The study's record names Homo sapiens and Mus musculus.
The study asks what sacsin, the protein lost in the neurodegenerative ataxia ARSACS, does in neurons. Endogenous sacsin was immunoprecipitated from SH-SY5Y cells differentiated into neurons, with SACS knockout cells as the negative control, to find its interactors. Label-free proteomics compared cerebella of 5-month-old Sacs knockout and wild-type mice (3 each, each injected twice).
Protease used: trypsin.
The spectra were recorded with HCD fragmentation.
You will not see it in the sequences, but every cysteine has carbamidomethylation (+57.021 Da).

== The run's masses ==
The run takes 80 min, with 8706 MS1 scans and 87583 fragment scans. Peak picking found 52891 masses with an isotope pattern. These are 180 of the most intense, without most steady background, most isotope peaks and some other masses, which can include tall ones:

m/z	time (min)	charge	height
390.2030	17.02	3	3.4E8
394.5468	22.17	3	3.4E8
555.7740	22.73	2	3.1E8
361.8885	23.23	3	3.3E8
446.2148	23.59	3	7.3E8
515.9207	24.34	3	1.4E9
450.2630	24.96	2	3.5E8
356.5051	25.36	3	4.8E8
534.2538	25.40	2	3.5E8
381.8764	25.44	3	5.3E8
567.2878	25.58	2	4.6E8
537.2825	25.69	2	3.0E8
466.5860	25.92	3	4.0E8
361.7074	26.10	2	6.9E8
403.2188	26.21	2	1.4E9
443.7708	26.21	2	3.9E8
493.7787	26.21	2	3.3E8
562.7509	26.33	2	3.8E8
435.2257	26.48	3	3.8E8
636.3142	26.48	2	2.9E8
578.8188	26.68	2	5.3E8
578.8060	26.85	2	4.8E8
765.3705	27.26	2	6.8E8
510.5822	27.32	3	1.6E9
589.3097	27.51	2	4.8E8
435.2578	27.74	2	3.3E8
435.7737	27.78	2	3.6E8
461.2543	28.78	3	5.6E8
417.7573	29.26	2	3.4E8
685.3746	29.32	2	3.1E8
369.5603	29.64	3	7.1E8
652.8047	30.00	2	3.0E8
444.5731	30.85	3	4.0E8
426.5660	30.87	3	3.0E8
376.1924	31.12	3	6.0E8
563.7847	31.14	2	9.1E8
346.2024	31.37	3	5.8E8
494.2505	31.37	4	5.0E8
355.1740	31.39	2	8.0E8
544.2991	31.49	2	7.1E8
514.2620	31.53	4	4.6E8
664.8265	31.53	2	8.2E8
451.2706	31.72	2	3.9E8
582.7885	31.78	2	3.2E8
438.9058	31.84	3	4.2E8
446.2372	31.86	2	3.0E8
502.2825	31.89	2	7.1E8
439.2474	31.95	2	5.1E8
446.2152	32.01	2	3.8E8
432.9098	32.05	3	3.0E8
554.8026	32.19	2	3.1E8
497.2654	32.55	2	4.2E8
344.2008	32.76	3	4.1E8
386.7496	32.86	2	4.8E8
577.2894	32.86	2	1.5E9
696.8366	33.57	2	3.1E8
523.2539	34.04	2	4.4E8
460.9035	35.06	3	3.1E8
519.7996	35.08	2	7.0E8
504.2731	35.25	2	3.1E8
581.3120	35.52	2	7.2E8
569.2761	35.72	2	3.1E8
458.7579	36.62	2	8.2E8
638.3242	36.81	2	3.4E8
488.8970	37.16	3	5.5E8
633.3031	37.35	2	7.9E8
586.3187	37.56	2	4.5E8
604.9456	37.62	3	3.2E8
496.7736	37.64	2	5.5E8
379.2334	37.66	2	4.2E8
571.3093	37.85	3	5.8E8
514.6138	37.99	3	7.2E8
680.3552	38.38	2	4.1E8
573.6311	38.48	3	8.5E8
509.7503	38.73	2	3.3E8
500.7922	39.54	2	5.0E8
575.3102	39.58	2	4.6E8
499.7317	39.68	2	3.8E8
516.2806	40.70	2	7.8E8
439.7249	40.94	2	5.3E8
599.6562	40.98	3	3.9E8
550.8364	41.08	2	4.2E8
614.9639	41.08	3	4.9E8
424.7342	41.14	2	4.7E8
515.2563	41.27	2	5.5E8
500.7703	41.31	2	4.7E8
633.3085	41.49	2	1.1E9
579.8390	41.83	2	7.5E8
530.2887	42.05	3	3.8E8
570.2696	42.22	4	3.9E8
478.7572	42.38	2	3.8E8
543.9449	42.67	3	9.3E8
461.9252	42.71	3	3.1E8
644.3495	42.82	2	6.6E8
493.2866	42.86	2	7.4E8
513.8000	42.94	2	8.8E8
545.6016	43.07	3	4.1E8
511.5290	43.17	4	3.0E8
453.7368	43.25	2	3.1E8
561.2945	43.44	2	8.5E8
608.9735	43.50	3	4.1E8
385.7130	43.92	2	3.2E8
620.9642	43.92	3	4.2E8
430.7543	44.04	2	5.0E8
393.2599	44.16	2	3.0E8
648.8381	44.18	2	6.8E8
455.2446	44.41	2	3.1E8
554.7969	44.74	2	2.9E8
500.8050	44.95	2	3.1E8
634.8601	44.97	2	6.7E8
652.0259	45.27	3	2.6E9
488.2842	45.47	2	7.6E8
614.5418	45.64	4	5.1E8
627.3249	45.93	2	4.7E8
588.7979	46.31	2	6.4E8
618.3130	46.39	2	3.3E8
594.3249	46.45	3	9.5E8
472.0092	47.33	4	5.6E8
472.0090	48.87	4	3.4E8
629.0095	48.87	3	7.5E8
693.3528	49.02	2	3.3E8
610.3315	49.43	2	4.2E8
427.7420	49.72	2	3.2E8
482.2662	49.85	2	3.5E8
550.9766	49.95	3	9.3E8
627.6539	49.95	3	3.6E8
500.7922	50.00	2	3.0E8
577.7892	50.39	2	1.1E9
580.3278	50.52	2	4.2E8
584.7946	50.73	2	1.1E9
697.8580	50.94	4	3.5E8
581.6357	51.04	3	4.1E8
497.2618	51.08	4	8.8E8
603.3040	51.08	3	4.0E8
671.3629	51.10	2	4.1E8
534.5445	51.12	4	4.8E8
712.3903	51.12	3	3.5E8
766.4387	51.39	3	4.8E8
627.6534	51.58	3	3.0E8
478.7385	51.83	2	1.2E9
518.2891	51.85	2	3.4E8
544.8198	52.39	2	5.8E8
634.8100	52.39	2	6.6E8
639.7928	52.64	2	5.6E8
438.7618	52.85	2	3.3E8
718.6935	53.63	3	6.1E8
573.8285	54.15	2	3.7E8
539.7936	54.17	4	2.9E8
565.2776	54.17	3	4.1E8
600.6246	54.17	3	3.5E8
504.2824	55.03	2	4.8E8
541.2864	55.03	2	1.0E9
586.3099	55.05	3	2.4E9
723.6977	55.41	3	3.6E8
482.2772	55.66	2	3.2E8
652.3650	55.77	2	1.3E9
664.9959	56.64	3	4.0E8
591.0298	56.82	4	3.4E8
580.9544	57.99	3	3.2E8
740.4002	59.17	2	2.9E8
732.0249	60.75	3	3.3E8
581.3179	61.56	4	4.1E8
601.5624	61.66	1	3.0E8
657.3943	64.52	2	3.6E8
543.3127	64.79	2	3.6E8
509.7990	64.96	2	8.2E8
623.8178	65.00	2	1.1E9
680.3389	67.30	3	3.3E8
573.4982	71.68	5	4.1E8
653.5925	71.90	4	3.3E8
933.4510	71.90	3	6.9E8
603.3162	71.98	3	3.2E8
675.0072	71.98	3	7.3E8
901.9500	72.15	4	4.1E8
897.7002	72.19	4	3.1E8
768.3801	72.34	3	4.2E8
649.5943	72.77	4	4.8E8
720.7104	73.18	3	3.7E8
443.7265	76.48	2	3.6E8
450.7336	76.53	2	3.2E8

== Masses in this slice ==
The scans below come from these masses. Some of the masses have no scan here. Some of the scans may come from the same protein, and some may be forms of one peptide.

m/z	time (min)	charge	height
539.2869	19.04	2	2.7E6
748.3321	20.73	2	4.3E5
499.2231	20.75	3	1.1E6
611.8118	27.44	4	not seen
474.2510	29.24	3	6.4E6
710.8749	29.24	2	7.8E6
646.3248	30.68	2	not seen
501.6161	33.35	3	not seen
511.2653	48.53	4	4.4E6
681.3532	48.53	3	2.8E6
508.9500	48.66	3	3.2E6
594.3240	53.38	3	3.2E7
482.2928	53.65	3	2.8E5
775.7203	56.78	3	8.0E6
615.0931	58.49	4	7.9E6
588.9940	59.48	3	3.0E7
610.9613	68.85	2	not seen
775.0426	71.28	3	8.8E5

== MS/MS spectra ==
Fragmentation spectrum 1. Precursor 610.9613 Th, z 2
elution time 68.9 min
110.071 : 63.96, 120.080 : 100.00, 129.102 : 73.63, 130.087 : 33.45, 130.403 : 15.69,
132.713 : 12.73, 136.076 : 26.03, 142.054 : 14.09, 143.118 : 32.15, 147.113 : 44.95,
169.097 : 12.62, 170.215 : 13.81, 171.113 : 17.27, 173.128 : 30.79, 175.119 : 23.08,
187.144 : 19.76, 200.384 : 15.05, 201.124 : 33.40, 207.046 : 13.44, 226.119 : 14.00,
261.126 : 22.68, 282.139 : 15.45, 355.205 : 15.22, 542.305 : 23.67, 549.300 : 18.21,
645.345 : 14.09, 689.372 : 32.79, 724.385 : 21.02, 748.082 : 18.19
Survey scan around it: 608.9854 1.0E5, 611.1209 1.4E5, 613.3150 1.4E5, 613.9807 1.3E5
Match: no reliable match

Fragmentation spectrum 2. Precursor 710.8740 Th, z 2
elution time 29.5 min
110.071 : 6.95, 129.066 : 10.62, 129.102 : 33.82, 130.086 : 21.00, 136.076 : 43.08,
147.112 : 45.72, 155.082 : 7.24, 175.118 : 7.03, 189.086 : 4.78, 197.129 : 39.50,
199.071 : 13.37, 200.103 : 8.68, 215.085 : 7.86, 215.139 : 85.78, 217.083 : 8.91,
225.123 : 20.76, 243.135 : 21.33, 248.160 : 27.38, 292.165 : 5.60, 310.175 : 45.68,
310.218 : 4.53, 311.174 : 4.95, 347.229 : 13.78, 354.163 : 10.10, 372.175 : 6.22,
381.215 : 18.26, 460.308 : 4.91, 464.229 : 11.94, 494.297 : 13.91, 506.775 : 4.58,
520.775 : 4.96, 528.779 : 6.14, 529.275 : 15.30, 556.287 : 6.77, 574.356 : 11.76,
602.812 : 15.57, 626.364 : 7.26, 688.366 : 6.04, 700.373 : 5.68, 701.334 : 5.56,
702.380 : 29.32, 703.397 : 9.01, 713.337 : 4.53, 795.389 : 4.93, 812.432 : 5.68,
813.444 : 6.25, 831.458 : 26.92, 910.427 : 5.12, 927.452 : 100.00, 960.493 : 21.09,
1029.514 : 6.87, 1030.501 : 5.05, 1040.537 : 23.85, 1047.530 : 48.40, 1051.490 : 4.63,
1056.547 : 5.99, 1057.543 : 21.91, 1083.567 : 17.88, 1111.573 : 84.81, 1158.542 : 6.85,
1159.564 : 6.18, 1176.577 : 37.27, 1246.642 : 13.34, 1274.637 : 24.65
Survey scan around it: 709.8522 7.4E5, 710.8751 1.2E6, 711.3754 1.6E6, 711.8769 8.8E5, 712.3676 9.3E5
Match: RQVLEGEDIAYK
Match probability: 0.99
Identified fragments:
y1-H2O	129.102
y1-NH3	130.086
imm(Y)	136.076
y1	147.112
internal LE-CO	215.139
internal LE-H2O	225.123
internal LE	243.135
y2-H2O	292.165
y2	310.175
y3	381.215
b8++	464.229
y4	494.297
b9++	520.775
b10++	556.287
b5	626.364
y7	795.389
b7	812.432
b8-NH3	910.427
b8	927.452
b9	1040.537
b10	1111.573
y11-H2O	1246.642
b11	1274.637

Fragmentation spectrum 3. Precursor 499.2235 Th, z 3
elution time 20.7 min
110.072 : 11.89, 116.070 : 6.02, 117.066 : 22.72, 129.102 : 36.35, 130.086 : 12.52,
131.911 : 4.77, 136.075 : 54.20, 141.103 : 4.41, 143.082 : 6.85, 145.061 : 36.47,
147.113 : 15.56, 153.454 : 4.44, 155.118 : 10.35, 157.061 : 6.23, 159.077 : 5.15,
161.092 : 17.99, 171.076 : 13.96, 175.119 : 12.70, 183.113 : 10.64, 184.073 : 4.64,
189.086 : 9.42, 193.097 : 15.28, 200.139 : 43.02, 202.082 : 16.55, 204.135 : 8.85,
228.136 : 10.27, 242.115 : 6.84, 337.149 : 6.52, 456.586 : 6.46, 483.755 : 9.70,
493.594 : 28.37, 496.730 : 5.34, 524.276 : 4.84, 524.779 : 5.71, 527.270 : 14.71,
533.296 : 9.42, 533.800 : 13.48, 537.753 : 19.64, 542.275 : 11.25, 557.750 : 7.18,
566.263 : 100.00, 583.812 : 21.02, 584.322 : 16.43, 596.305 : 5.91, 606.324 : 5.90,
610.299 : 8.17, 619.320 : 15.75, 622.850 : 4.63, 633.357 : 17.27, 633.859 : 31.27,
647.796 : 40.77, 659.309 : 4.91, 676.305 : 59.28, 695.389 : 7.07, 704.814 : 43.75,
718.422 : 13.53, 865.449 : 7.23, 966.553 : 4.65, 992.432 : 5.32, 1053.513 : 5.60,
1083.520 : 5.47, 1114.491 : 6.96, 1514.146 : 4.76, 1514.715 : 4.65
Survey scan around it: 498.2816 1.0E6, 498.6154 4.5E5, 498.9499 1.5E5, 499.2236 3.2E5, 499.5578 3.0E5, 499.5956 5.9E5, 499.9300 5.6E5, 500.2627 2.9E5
Match: SGGYGGSRDYYASR
Match probability: 0.99
Identified fragments:
a2	117.066
imm(Y)	136.075
b2	145.061
internal AS	159.077
y1	175.119
b3-H2O	184.073
b3	202.082
y9++	537.753
y10-NH3++	557.750
y10++	566.263
y11++	647.796
y5	659.309
y12++	676.305
y13++	704.814
y10-NH3	1114.491

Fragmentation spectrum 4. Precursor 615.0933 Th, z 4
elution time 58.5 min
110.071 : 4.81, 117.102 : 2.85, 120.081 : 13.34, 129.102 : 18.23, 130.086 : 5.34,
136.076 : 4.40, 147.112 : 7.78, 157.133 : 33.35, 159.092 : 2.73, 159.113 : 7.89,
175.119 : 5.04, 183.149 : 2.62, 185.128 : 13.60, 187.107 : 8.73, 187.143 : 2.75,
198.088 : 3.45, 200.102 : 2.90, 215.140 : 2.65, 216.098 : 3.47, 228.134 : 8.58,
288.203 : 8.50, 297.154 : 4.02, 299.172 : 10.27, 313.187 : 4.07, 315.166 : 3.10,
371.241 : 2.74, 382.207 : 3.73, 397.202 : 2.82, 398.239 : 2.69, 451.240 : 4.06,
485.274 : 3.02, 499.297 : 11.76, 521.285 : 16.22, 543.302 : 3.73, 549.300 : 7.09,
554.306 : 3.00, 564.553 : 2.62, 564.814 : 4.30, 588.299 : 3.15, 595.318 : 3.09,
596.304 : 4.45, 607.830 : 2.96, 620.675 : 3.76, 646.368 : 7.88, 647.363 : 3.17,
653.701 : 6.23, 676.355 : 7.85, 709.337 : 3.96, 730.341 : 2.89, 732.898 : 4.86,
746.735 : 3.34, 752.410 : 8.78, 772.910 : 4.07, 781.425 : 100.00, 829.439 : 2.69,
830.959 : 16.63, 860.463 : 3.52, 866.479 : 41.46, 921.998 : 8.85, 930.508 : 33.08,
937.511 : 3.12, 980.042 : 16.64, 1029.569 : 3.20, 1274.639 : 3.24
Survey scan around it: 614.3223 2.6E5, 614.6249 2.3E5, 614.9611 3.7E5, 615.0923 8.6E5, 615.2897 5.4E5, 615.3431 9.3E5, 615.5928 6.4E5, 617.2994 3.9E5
Match: ALQSVVQAVPLHELREQAAELR
Match probability: 0.99
Identified fragments:
imm(H)	110.071
a2	157.133
internal SV-CO	159.113
y1	175.119
b2	185.128
internal SV	187.107
internal QS-H2O	198.088
internal QA	200.102
internal QS	216.098
internal VQ	228.134
y2	288.203
internal QSV-H2O	297.154
internal VQA	299.172
b3	313.187
internal QSV	315.166
b4-H2O	382.207
internal VVQA	398.239
y11+++	451.240
y13+++	521.285
y9++	543.302
y14+++	554.306
y10++	607.830
y16+++	620.675
y17+++	653.701
y11++	676.355
y12++	732.898
y13-NH3++	772.910
y13++	781.425
y14++	830.959
y15++	866.479
y16-NH3++	921.998
y16++	930.508
y17++	980.042
y18++	1029.569

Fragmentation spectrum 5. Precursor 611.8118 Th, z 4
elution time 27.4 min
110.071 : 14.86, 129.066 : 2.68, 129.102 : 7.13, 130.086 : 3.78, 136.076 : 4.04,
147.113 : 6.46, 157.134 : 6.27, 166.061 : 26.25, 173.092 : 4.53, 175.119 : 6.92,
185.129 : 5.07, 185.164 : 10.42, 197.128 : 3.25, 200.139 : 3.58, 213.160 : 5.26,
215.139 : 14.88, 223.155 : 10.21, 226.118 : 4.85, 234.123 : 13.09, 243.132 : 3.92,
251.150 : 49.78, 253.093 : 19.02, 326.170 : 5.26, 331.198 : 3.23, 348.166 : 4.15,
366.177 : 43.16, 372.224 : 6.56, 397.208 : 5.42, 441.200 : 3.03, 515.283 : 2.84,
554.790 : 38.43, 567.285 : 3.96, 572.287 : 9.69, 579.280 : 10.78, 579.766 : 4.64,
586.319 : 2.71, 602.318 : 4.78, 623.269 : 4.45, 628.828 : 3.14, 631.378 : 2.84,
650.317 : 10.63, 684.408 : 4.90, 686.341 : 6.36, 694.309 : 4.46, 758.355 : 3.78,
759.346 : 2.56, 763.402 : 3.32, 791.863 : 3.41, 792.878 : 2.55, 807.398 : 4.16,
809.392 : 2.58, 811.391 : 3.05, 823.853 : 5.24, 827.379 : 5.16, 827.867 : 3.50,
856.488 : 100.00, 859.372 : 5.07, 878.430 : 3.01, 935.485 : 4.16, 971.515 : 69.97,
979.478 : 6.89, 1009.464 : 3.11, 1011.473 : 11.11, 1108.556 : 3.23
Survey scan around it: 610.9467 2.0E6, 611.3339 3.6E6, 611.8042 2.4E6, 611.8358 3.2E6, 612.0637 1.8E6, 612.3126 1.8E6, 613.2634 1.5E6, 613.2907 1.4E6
Match: GARPGPGLHDNAIDSGSSAAQLPQK
Match probability: 0.90
Identified fragments:
imm(H)	110.071
b2	129.066
y1-H2O	129.102
y1-NH3	130.086
y1	147.113
y3	372.224
b12++	572.287
b13++	628.828
y6	684.408
b14++	686.341
b17-H2O++	792.878
Probable co-eluting peptide: IHDPQLLTER, charge 2, m/z 611.33; its peaks: y1 175.119, b2 251.150, b3 366.177, y5 631.378, y7 856.488, y8 971.515

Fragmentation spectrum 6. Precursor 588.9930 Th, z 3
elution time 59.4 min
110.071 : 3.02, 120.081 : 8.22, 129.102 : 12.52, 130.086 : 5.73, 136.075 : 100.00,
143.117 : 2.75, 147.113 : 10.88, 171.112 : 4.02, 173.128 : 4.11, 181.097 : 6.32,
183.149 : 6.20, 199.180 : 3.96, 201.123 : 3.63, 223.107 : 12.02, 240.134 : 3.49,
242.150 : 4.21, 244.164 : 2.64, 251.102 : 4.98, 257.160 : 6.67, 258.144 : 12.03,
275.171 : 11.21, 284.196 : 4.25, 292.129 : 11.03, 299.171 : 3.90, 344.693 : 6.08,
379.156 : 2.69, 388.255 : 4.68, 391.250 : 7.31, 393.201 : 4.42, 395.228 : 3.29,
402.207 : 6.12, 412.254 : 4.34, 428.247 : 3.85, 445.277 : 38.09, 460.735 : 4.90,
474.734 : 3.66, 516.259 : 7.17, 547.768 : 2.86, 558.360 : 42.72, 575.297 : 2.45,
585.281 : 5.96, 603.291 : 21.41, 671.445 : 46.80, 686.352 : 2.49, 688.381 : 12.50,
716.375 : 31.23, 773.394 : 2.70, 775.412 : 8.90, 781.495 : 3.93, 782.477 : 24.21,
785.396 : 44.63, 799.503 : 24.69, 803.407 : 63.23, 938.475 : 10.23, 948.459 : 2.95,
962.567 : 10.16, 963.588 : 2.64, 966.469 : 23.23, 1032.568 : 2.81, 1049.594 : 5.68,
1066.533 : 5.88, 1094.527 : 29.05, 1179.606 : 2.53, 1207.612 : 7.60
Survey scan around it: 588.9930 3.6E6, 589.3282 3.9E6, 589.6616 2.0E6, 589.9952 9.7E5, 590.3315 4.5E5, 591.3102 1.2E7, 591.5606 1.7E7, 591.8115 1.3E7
Match: MRVESLSYQLLGLQK
Match probability: 0.99
Identified fragments:
y1-H2O	129.102
y1-NH3	130.086
imm(Y)	136.075
internal LG-CO	143.117
y1	147.113
internal LG	171.112
internal SL-CO	173.128
internal SL	201.123
internal SY-CO	223.107
internal QL	242.150
internal SY	251.102
y2-H2O	257.160
y2-NH3	258.144
y2	275.171
internal LLG	284.196
internal YQ	292.129
internal GLQ	299.171
y3	388.255
b7-H2O++	393.201
b7++	402.207
internal QLLG	412.254
y4-NH3	428.247
y4	445.277
b8-H2O++	474.734
b4	516.259
b9++	547.768
y5	558.360
a5	575.297
b5-H2O	585.281
b5	603.291
y6	671.445
a6	688.381
b6	716.375
a7	775.412
y7-NH3	782.477
b7-H2O	785.396
y7	799.503
b7	803.407
a8	938.475
b8-H2O	948.459
y8	962.567
b8	966.469
y9-NH3	1032.568
y9	1049.594
a9	1066.533
b9	1094.527
b10	1207.612

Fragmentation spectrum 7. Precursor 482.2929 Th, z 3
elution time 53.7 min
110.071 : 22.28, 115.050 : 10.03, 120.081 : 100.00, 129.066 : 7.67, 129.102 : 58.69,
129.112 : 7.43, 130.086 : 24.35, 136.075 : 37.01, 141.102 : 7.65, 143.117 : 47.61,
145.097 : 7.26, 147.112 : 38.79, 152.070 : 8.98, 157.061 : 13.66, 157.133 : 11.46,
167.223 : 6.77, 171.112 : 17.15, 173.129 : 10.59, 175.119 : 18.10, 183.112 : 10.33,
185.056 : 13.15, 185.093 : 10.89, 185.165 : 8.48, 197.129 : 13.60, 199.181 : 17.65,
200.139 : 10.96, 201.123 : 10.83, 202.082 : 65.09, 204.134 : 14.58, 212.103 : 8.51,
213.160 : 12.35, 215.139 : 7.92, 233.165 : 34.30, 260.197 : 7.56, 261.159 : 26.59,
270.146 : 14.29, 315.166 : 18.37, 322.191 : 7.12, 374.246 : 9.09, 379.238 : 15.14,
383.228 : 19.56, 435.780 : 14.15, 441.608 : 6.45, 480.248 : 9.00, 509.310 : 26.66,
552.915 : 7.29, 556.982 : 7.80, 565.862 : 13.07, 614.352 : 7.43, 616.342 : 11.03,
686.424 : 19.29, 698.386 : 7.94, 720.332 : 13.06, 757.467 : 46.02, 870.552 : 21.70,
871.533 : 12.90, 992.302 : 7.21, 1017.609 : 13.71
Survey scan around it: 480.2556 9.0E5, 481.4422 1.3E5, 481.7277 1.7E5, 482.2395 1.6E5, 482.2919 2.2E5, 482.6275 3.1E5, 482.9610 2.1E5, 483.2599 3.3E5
Match: SNLIFLAGNRVLK
Match probability: 0.99
Identified fragments:
imm(F)	120.081
internal AG	129.066
y1-H2O	129.102
imm(R)	129.112
y1-NH3	130.086
y1	147.112
b2-NH3	185.056
internal VL-CO	185.165
b2	202.082
internal VL	213.160
internal IF-CO	233.165
y2	260.197
internal IF	261.159
b3	315.166
internal LIF	374.246
y7++	379.238
y8++	435.780
y9++	509.310
y10++	565.862
y6	686.424
y7	757.467
y8	870.552
y9	1017.609

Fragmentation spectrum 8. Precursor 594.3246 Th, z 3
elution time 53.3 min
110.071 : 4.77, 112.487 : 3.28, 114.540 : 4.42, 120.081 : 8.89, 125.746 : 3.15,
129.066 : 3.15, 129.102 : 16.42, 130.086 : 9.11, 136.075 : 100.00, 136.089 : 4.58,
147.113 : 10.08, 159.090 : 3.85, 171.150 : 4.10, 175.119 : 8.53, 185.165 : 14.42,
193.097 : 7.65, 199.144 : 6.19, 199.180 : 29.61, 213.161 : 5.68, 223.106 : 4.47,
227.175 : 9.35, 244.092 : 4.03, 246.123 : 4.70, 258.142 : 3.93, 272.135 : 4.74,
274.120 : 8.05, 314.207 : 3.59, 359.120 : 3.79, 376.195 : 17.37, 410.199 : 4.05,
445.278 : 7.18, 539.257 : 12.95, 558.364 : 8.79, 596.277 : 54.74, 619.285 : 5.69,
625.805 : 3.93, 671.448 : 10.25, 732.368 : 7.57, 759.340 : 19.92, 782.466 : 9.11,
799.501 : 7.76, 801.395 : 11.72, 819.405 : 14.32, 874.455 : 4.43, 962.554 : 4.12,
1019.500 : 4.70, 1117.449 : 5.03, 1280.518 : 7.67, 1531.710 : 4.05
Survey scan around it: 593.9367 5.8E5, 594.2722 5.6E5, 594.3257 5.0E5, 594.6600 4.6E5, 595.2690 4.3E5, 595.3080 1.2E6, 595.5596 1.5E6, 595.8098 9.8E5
Against scan 6, the neutral mass is about 15.99 Da heavier. The peaks in common include scan 6's y1, y4, y5, y6, y7 and y8. Moved by the same mass, divided by the ion's charge: that scan's b5 to 619.285, b6 to 732.368, b7 to 819.405, b7++ to 410.199.
Match: M[Oxidation]RVESLSYQLLGLQK
Match probability: 0.99
Identified fragments:
y1-H2O	129.102
y1-NH3	130.086
imm(Y)	136.075
y1	147.113
y2-NH3	258.142
b7++	410.199
y4	445.278
y5	558.364
b5	619.285
y6	671.448
b6	732.368
y7-NH3	782.466
y7	799.501
b7-H2O	801.395
b7	819.405
y8	962.554
Probable co-eluting peptide: LISWYDNEYGYSNR, charge 3, m/z 593.94; its peaks: y1 175.119, b2 227.175, b3 314.207, y3 376.195, y4 539.257, y5 596.277, y6 759.340, y9 1117.449, y10 1280.518

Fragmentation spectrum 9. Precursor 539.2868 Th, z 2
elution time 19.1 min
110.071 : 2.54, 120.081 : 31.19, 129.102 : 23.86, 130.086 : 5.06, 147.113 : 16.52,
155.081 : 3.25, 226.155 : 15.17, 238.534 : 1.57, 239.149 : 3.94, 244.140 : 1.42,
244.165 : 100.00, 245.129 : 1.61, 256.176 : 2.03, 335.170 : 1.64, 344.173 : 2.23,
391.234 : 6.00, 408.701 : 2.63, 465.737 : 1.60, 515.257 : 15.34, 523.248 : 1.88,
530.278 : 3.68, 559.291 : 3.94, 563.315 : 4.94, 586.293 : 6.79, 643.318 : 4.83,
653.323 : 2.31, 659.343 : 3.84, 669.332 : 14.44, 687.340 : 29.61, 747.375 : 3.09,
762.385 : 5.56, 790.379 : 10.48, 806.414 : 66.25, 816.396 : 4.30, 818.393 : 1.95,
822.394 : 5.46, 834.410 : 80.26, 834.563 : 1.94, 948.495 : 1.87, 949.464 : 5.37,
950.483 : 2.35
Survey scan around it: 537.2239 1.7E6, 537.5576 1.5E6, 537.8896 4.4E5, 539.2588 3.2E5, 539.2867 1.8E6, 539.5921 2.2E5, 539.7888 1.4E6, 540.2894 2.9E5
Match: VRSGDATFPK
Match probability: 0.99
Identified fragments:
imm(F)	120.081
y1-H2O	129.102
y1-NH3	130.086
y1	147.113
y2-H2O	226.155
b2-NH3	239.149
internal RS	244.140
y2	244.165
internal FP	245.129
b2	256.176
b7-H2O++	335.170
b7++	344.173
y3	391.234
b8-H2O++	408.701
b5	515.257
precursor-H2O++	530.278
y5	563.315
b6	586.293
a7	659.343
b7-H2O	669.332
b7	687.340
a8	806.414
b8-H2O	816.396
y8	822.394
b8	834.410

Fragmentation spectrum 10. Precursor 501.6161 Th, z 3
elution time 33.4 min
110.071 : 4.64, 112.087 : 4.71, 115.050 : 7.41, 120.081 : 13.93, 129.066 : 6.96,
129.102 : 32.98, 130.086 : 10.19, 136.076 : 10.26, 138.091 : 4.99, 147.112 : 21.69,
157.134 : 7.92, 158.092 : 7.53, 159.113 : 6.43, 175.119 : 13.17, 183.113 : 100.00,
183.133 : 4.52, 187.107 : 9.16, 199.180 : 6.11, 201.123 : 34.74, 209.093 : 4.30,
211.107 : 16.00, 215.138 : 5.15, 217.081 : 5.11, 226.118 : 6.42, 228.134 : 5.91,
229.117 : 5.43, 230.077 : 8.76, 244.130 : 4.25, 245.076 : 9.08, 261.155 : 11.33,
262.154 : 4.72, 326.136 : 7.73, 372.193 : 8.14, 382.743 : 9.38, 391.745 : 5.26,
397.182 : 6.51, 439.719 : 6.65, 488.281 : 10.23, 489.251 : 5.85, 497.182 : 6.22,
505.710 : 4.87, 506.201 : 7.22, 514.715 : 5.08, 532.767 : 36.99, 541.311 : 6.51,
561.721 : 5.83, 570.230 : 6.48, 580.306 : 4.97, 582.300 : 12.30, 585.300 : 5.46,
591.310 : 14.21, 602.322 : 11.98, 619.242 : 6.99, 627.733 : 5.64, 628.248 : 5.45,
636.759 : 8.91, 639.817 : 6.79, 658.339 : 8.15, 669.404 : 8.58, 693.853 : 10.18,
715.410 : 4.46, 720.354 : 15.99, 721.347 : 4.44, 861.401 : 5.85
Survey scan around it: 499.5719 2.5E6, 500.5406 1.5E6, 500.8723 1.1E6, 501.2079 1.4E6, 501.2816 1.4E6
Match: AVRVDKLESELSR at M+1
Match probability: 0.90
Identified fragments:
imm(R-NH3)	112.087
y1-NH3	158.092
y1	175.119
y4-NH3++	244.130
y2	262.154
b7-H2O++	382.743
b7++	391.745
b5	541.311
y5	591.310
b6	669.404
y6	720.354

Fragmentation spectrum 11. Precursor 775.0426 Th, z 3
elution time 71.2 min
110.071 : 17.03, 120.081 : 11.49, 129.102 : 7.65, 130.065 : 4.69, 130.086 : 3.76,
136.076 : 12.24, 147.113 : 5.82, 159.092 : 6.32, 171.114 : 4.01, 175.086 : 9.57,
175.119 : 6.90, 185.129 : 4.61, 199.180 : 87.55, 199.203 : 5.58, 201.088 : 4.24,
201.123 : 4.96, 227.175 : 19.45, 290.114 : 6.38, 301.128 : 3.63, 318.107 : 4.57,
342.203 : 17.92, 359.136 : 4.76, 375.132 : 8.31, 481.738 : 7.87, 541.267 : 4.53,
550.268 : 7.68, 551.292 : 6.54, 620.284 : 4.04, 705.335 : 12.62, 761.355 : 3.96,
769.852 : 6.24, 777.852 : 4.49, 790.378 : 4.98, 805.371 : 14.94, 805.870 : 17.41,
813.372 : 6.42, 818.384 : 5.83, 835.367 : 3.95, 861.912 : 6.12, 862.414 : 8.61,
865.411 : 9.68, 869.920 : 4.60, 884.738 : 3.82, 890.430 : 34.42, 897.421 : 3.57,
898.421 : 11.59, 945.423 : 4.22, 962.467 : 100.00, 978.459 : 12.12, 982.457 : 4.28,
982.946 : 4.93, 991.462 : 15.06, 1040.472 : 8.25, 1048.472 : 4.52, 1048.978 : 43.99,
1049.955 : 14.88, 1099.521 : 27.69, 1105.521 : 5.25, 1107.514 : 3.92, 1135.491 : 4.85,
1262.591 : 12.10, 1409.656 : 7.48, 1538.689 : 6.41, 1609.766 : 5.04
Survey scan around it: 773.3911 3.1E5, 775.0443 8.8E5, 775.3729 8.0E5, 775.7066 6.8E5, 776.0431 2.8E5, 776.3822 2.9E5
Match: LIDW[Oxidation]GLAEFYHPGQEYNVR
Match probability: 0.70
Identified fragments:
imm(H)	110.071
imm(F)	120.081
imm(Y)	136.076
imm(W)	159.092
internal GL	171.114
y1	175.119
internal LA	185.129
a2	199.180
internal AE	201.088
b2	227.175
internal DW[Oxidation]-CO	290.114
internal YH	301.128
internal DW[Oxidation]	318.107
b3	342.203
internal DW[Oxidation]G	375.132
y8++	481.738
y9-H2O++	541.267
y9++	550.268
y4	551.292
y11++	705.335
y12++	769.852
y6-H2O	790.378
y13++	805.371
y13++ isotope	805.870
y14++	861.912
y14++ isotope	862.414
y7	865.411
y15++	890.430
y8	962.467
y16-H2O++	982.457
y16-NH3++	982.946
y16++	991.462
y17-NH3++	1040.472
y17++	1048.978
y9	1099.521
y18++	1105.521
y10	1262.591
y11	1409.656
y12	1538.689

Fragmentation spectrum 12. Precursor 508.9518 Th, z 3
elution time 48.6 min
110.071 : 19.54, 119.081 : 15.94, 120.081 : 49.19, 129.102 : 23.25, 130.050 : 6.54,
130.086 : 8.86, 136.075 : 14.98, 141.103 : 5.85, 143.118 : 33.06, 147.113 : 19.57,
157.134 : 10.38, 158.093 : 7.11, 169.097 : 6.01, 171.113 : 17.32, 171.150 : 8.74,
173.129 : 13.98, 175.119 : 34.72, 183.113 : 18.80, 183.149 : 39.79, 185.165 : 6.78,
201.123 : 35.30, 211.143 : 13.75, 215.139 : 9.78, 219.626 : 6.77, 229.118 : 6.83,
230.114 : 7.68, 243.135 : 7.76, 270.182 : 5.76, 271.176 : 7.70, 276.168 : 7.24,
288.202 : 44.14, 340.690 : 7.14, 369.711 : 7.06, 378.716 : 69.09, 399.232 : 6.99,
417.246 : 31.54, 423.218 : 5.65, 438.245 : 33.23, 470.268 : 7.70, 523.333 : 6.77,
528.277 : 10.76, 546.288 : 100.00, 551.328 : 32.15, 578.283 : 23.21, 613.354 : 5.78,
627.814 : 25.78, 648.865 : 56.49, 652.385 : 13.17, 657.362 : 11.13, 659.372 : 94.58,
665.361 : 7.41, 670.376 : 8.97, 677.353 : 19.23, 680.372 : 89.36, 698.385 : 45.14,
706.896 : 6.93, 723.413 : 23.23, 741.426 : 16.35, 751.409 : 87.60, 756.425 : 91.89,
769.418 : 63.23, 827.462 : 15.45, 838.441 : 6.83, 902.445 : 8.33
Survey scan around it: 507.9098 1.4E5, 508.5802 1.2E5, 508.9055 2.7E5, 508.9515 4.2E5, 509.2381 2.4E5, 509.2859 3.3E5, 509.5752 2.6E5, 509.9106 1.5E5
Match: EVARLEAPLEELR
Match probability: 0.99
Identified fragments:
internal AP-CO	141.103
internal VA-CO	143.118
y1-NH3	158.093
internal AP	169.097
internal VA	171.113
y1	175.119
internal PL-CO	183.149
a2	201.123
internal PL	211.143
internal LE-CO	215.139
b4-H2O++	219.626
b2	229.118
internal LE	243.135
y2-NH3	271.176
b5-H2O++	276.168
y2	288.202
b6-H2O++	340.690
y6-H2O++	369.711
y6++	378.716
y3-H2O	399.232
y3	417.246
b4-H2O	438.245
y4-H2O	528.277
y4	546.288
b5-H2O	551.328
y10++	613.354
y11++	648.865
y5	659.372
b6-H2O	680.372
b6	698.385
a7	741.426
b7-H2O	751.409
y6	756.425
b7	769.418
y7	827.462

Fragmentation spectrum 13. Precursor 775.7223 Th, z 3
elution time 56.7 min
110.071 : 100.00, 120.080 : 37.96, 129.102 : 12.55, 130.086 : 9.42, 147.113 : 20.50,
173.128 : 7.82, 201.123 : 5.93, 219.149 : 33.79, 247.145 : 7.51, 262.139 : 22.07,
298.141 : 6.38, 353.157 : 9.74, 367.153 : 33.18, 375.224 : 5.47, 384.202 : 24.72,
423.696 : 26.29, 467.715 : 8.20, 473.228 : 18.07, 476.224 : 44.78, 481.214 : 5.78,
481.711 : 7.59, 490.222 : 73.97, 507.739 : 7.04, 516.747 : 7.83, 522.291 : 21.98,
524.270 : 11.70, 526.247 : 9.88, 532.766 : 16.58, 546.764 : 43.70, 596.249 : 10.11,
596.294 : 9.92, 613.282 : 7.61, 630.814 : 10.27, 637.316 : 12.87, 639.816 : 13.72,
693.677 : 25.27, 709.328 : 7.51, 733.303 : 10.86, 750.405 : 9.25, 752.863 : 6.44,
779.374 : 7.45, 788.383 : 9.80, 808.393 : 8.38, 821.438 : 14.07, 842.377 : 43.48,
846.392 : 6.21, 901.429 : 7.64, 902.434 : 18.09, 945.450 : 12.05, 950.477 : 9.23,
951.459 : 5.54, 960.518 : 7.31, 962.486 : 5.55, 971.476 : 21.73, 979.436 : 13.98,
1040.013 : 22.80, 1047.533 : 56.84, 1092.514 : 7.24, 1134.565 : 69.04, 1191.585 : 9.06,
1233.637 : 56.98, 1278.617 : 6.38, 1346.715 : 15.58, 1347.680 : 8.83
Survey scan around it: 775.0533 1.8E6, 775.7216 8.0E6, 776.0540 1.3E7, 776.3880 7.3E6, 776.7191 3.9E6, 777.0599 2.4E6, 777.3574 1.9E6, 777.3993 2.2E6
Match: FVHSENQHLVSPEALDFLDK
Match probability: 0.99
Identified fragments:
imm(H)	110.071
imm(F)	120.080
y1-H2O	129.102
y1-NH3	130.086
y1	147.113
a2	219.149
b2	247.145
y2	262.139
internal PEA	298.141
y3	375.224
b3	384.202
b8-H2O++	481.214
b8-NH3++	481.711
b8++	490.222
y4	522.291
y9++	524.270
internal PEALD	526.247
b9++	546.764
b10++	596.294
b11-H2O++	630.814
y5	637.316
b11++	639.816
y18+++	693.677
y6	750.405
b13++	752.863
b14-H2O++	779.374
b14++	788.383
y7	821.438
b7	842.377
b16++	902.434
y8	950.477
y17-H2O++	962.486
y17++	971.476
b8	979.436
y18++	1040.013
y9	1047.533
b9	1092.514
y10	1134.565
b10	1191.585
y11	1233.637
b11	1278.617
y12	1346.715

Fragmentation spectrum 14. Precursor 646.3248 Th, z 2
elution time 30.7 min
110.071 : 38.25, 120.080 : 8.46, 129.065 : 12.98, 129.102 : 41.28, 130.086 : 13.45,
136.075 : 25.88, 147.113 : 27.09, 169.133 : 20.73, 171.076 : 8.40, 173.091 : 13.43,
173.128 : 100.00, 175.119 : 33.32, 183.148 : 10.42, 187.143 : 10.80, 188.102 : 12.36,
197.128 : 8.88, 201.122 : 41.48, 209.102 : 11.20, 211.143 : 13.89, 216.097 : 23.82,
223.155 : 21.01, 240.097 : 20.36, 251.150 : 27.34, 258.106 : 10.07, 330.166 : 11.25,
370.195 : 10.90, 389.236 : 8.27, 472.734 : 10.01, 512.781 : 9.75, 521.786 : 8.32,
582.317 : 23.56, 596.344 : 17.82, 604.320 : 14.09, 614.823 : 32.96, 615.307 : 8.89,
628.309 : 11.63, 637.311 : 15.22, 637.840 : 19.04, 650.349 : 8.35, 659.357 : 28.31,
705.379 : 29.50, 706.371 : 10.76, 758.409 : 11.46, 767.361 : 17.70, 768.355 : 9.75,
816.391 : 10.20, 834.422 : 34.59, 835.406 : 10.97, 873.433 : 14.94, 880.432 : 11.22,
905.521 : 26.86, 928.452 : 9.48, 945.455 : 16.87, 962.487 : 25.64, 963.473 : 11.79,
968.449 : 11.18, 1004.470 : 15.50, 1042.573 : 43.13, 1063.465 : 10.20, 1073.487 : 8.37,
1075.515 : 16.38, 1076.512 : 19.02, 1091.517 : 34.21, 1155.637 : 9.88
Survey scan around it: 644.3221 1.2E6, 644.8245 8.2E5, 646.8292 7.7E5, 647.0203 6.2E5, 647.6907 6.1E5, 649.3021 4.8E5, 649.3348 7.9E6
Match: SLEQETSQLEK
Match probability: 0.99
Identified fragments:
y1-H2O	129.102
y1-NH3	130.086
y1	147.113
a2	173.128
b2	201.122
b3	330.166
y3	389.236
y8-H2O++	472.734
y5	604.320
precursor-H2O++	637.311
y6	705.379
y7	834.422
y8-NH3	945.455
y8	962.487
y9	1091.517

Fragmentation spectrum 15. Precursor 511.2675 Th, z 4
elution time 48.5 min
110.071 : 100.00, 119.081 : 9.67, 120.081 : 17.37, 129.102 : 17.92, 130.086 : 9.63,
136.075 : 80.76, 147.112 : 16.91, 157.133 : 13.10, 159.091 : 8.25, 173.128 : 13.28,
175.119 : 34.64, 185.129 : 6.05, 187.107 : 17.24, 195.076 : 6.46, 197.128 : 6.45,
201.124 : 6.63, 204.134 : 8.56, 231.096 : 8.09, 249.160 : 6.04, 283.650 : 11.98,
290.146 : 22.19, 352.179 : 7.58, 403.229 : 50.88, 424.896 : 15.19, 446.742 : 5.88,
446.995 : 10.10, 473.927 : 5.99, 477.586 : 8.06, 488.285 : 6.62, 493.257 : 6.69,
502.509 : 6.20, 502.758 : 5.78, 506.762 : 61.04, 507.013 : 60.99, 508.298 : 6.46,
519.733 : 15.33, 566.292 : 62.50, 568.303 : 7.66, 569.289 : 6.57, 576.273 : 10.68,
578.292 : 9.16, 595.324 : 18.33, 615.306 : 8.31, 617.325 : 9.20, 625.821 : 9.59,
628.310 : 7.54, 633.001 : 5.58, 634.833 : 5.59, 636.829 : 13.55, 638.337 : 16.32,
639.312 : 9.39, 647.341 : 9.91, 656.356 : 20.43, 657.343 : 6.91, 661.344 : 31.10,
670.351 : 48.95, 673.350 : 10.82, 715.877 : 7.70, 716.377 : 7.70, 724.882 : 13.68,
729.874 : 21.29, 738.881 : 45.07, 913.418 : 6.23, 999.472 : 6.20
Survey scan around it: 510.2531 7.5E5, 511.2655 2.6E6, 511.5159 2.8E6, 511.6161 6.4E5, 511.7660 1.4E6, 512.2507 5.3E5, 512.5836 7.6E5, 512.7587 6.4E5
Match: EELRELNDRLAHYIDR
Match probability: 0.99
Identified fragments:
imm(H)	110.071
imm(Y)	136.075
internal LA-CO	157.133
y1	175.119
internal LA	185.129
a2	231.096
y4++	283.650
y2	290.146
y5++	352.179
y3	403.229
y14++++	446.742
y14++++ isotope	446.995
precursor-H2O++++	506.762
precursor-NH3++++	507.013
y4	566.292
b9-H2O++	569.289
b9++	578.292
y14+++	595.324
b10-H2O++	625.821
y10-NH3++	628.310
b10++	634.833
y10++	636.829
y15+++	638.337
b5-H2O	639.312
b11-H2O++	661.344
b11++	670.351
b12-H2O++	729.874
b12++	738.881
b8	999.472

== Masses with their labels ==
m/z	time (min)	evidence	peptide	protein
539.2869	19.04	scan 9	VRSGDATFPK	Ntm (or a close relative)
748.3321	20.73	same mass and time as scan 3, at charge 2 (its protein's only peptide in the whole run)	SGGYGGSRDYYASR	Cirbp (rests on one peptide)
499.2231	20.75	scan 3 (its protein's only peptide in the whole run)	SGGYGGSRDYYASR	Cirbp (rests on one peptide)
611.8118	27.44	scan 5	GARPGPGLHDNAIDSGSSAAQLPQK	Sdc3
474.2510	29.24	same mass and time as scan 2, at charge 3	RQVLEGEDIAYK	Lmnb2
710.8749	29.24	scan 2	RQVLEGEDIAYK	Lmnb2
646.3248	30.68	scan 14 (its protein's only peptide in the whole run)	SLEQETSQLEK	Ccdc88a (rests on one peptide)
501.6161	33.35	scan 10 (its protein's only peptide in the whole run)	AVRVDKLESELSR at M+1	Ccdc88a (rests on one peptide)
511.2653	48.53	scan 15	EELRELNDRLAHYIDR	Lmnb2
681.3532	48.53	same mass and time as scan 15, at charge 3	EELRELNDRLAHYIDR	Lmnb2
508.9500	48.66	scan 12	EVARLEAPLEELR	Psmd5
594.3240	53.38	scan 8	M[Oxidation]RVESLSYQLLGLQK	Lmnb2
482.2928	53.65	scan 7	SNLIFLAGNRVLK	Aarsd1
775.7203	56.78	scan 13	FVHSENQHLVSPEALDFLDK	Csnk2a1 (or a close relative)
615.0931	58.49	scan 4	ALQSVVQAVPLHELREQAAELR	Psmd5
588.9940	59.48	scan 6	MRVESLSYQLLGLQK	Lmnb2
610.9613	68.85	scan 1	unlabelled	-
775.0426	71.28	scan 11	LIDW[Oxidation]GLAEFYHPGQEYNVR (uncertain)	Csnk2a1 (or a close relative), if the peptide is right

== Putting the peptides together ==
- Scans 2, 6, 8 and 15: 3 peptides of Lamin-B2 (Lmnb2, P21619). These scans cover residues 26-41, 290-304 and 481-492 of its 596 residues.
- Scans 4 and 12: 2 peptides of 26S proteasome non-ATPase regulatory subunit 5 (Psmd5, Q8BJY1). These scans cover residues 11-45 of its 504 residues.
- Scans 10 and 14: 2 peptides of Girdin (Ccdc88a, Q5SNZ0). These scans cover residues 319-331 and 819-829 of its 1873 residues.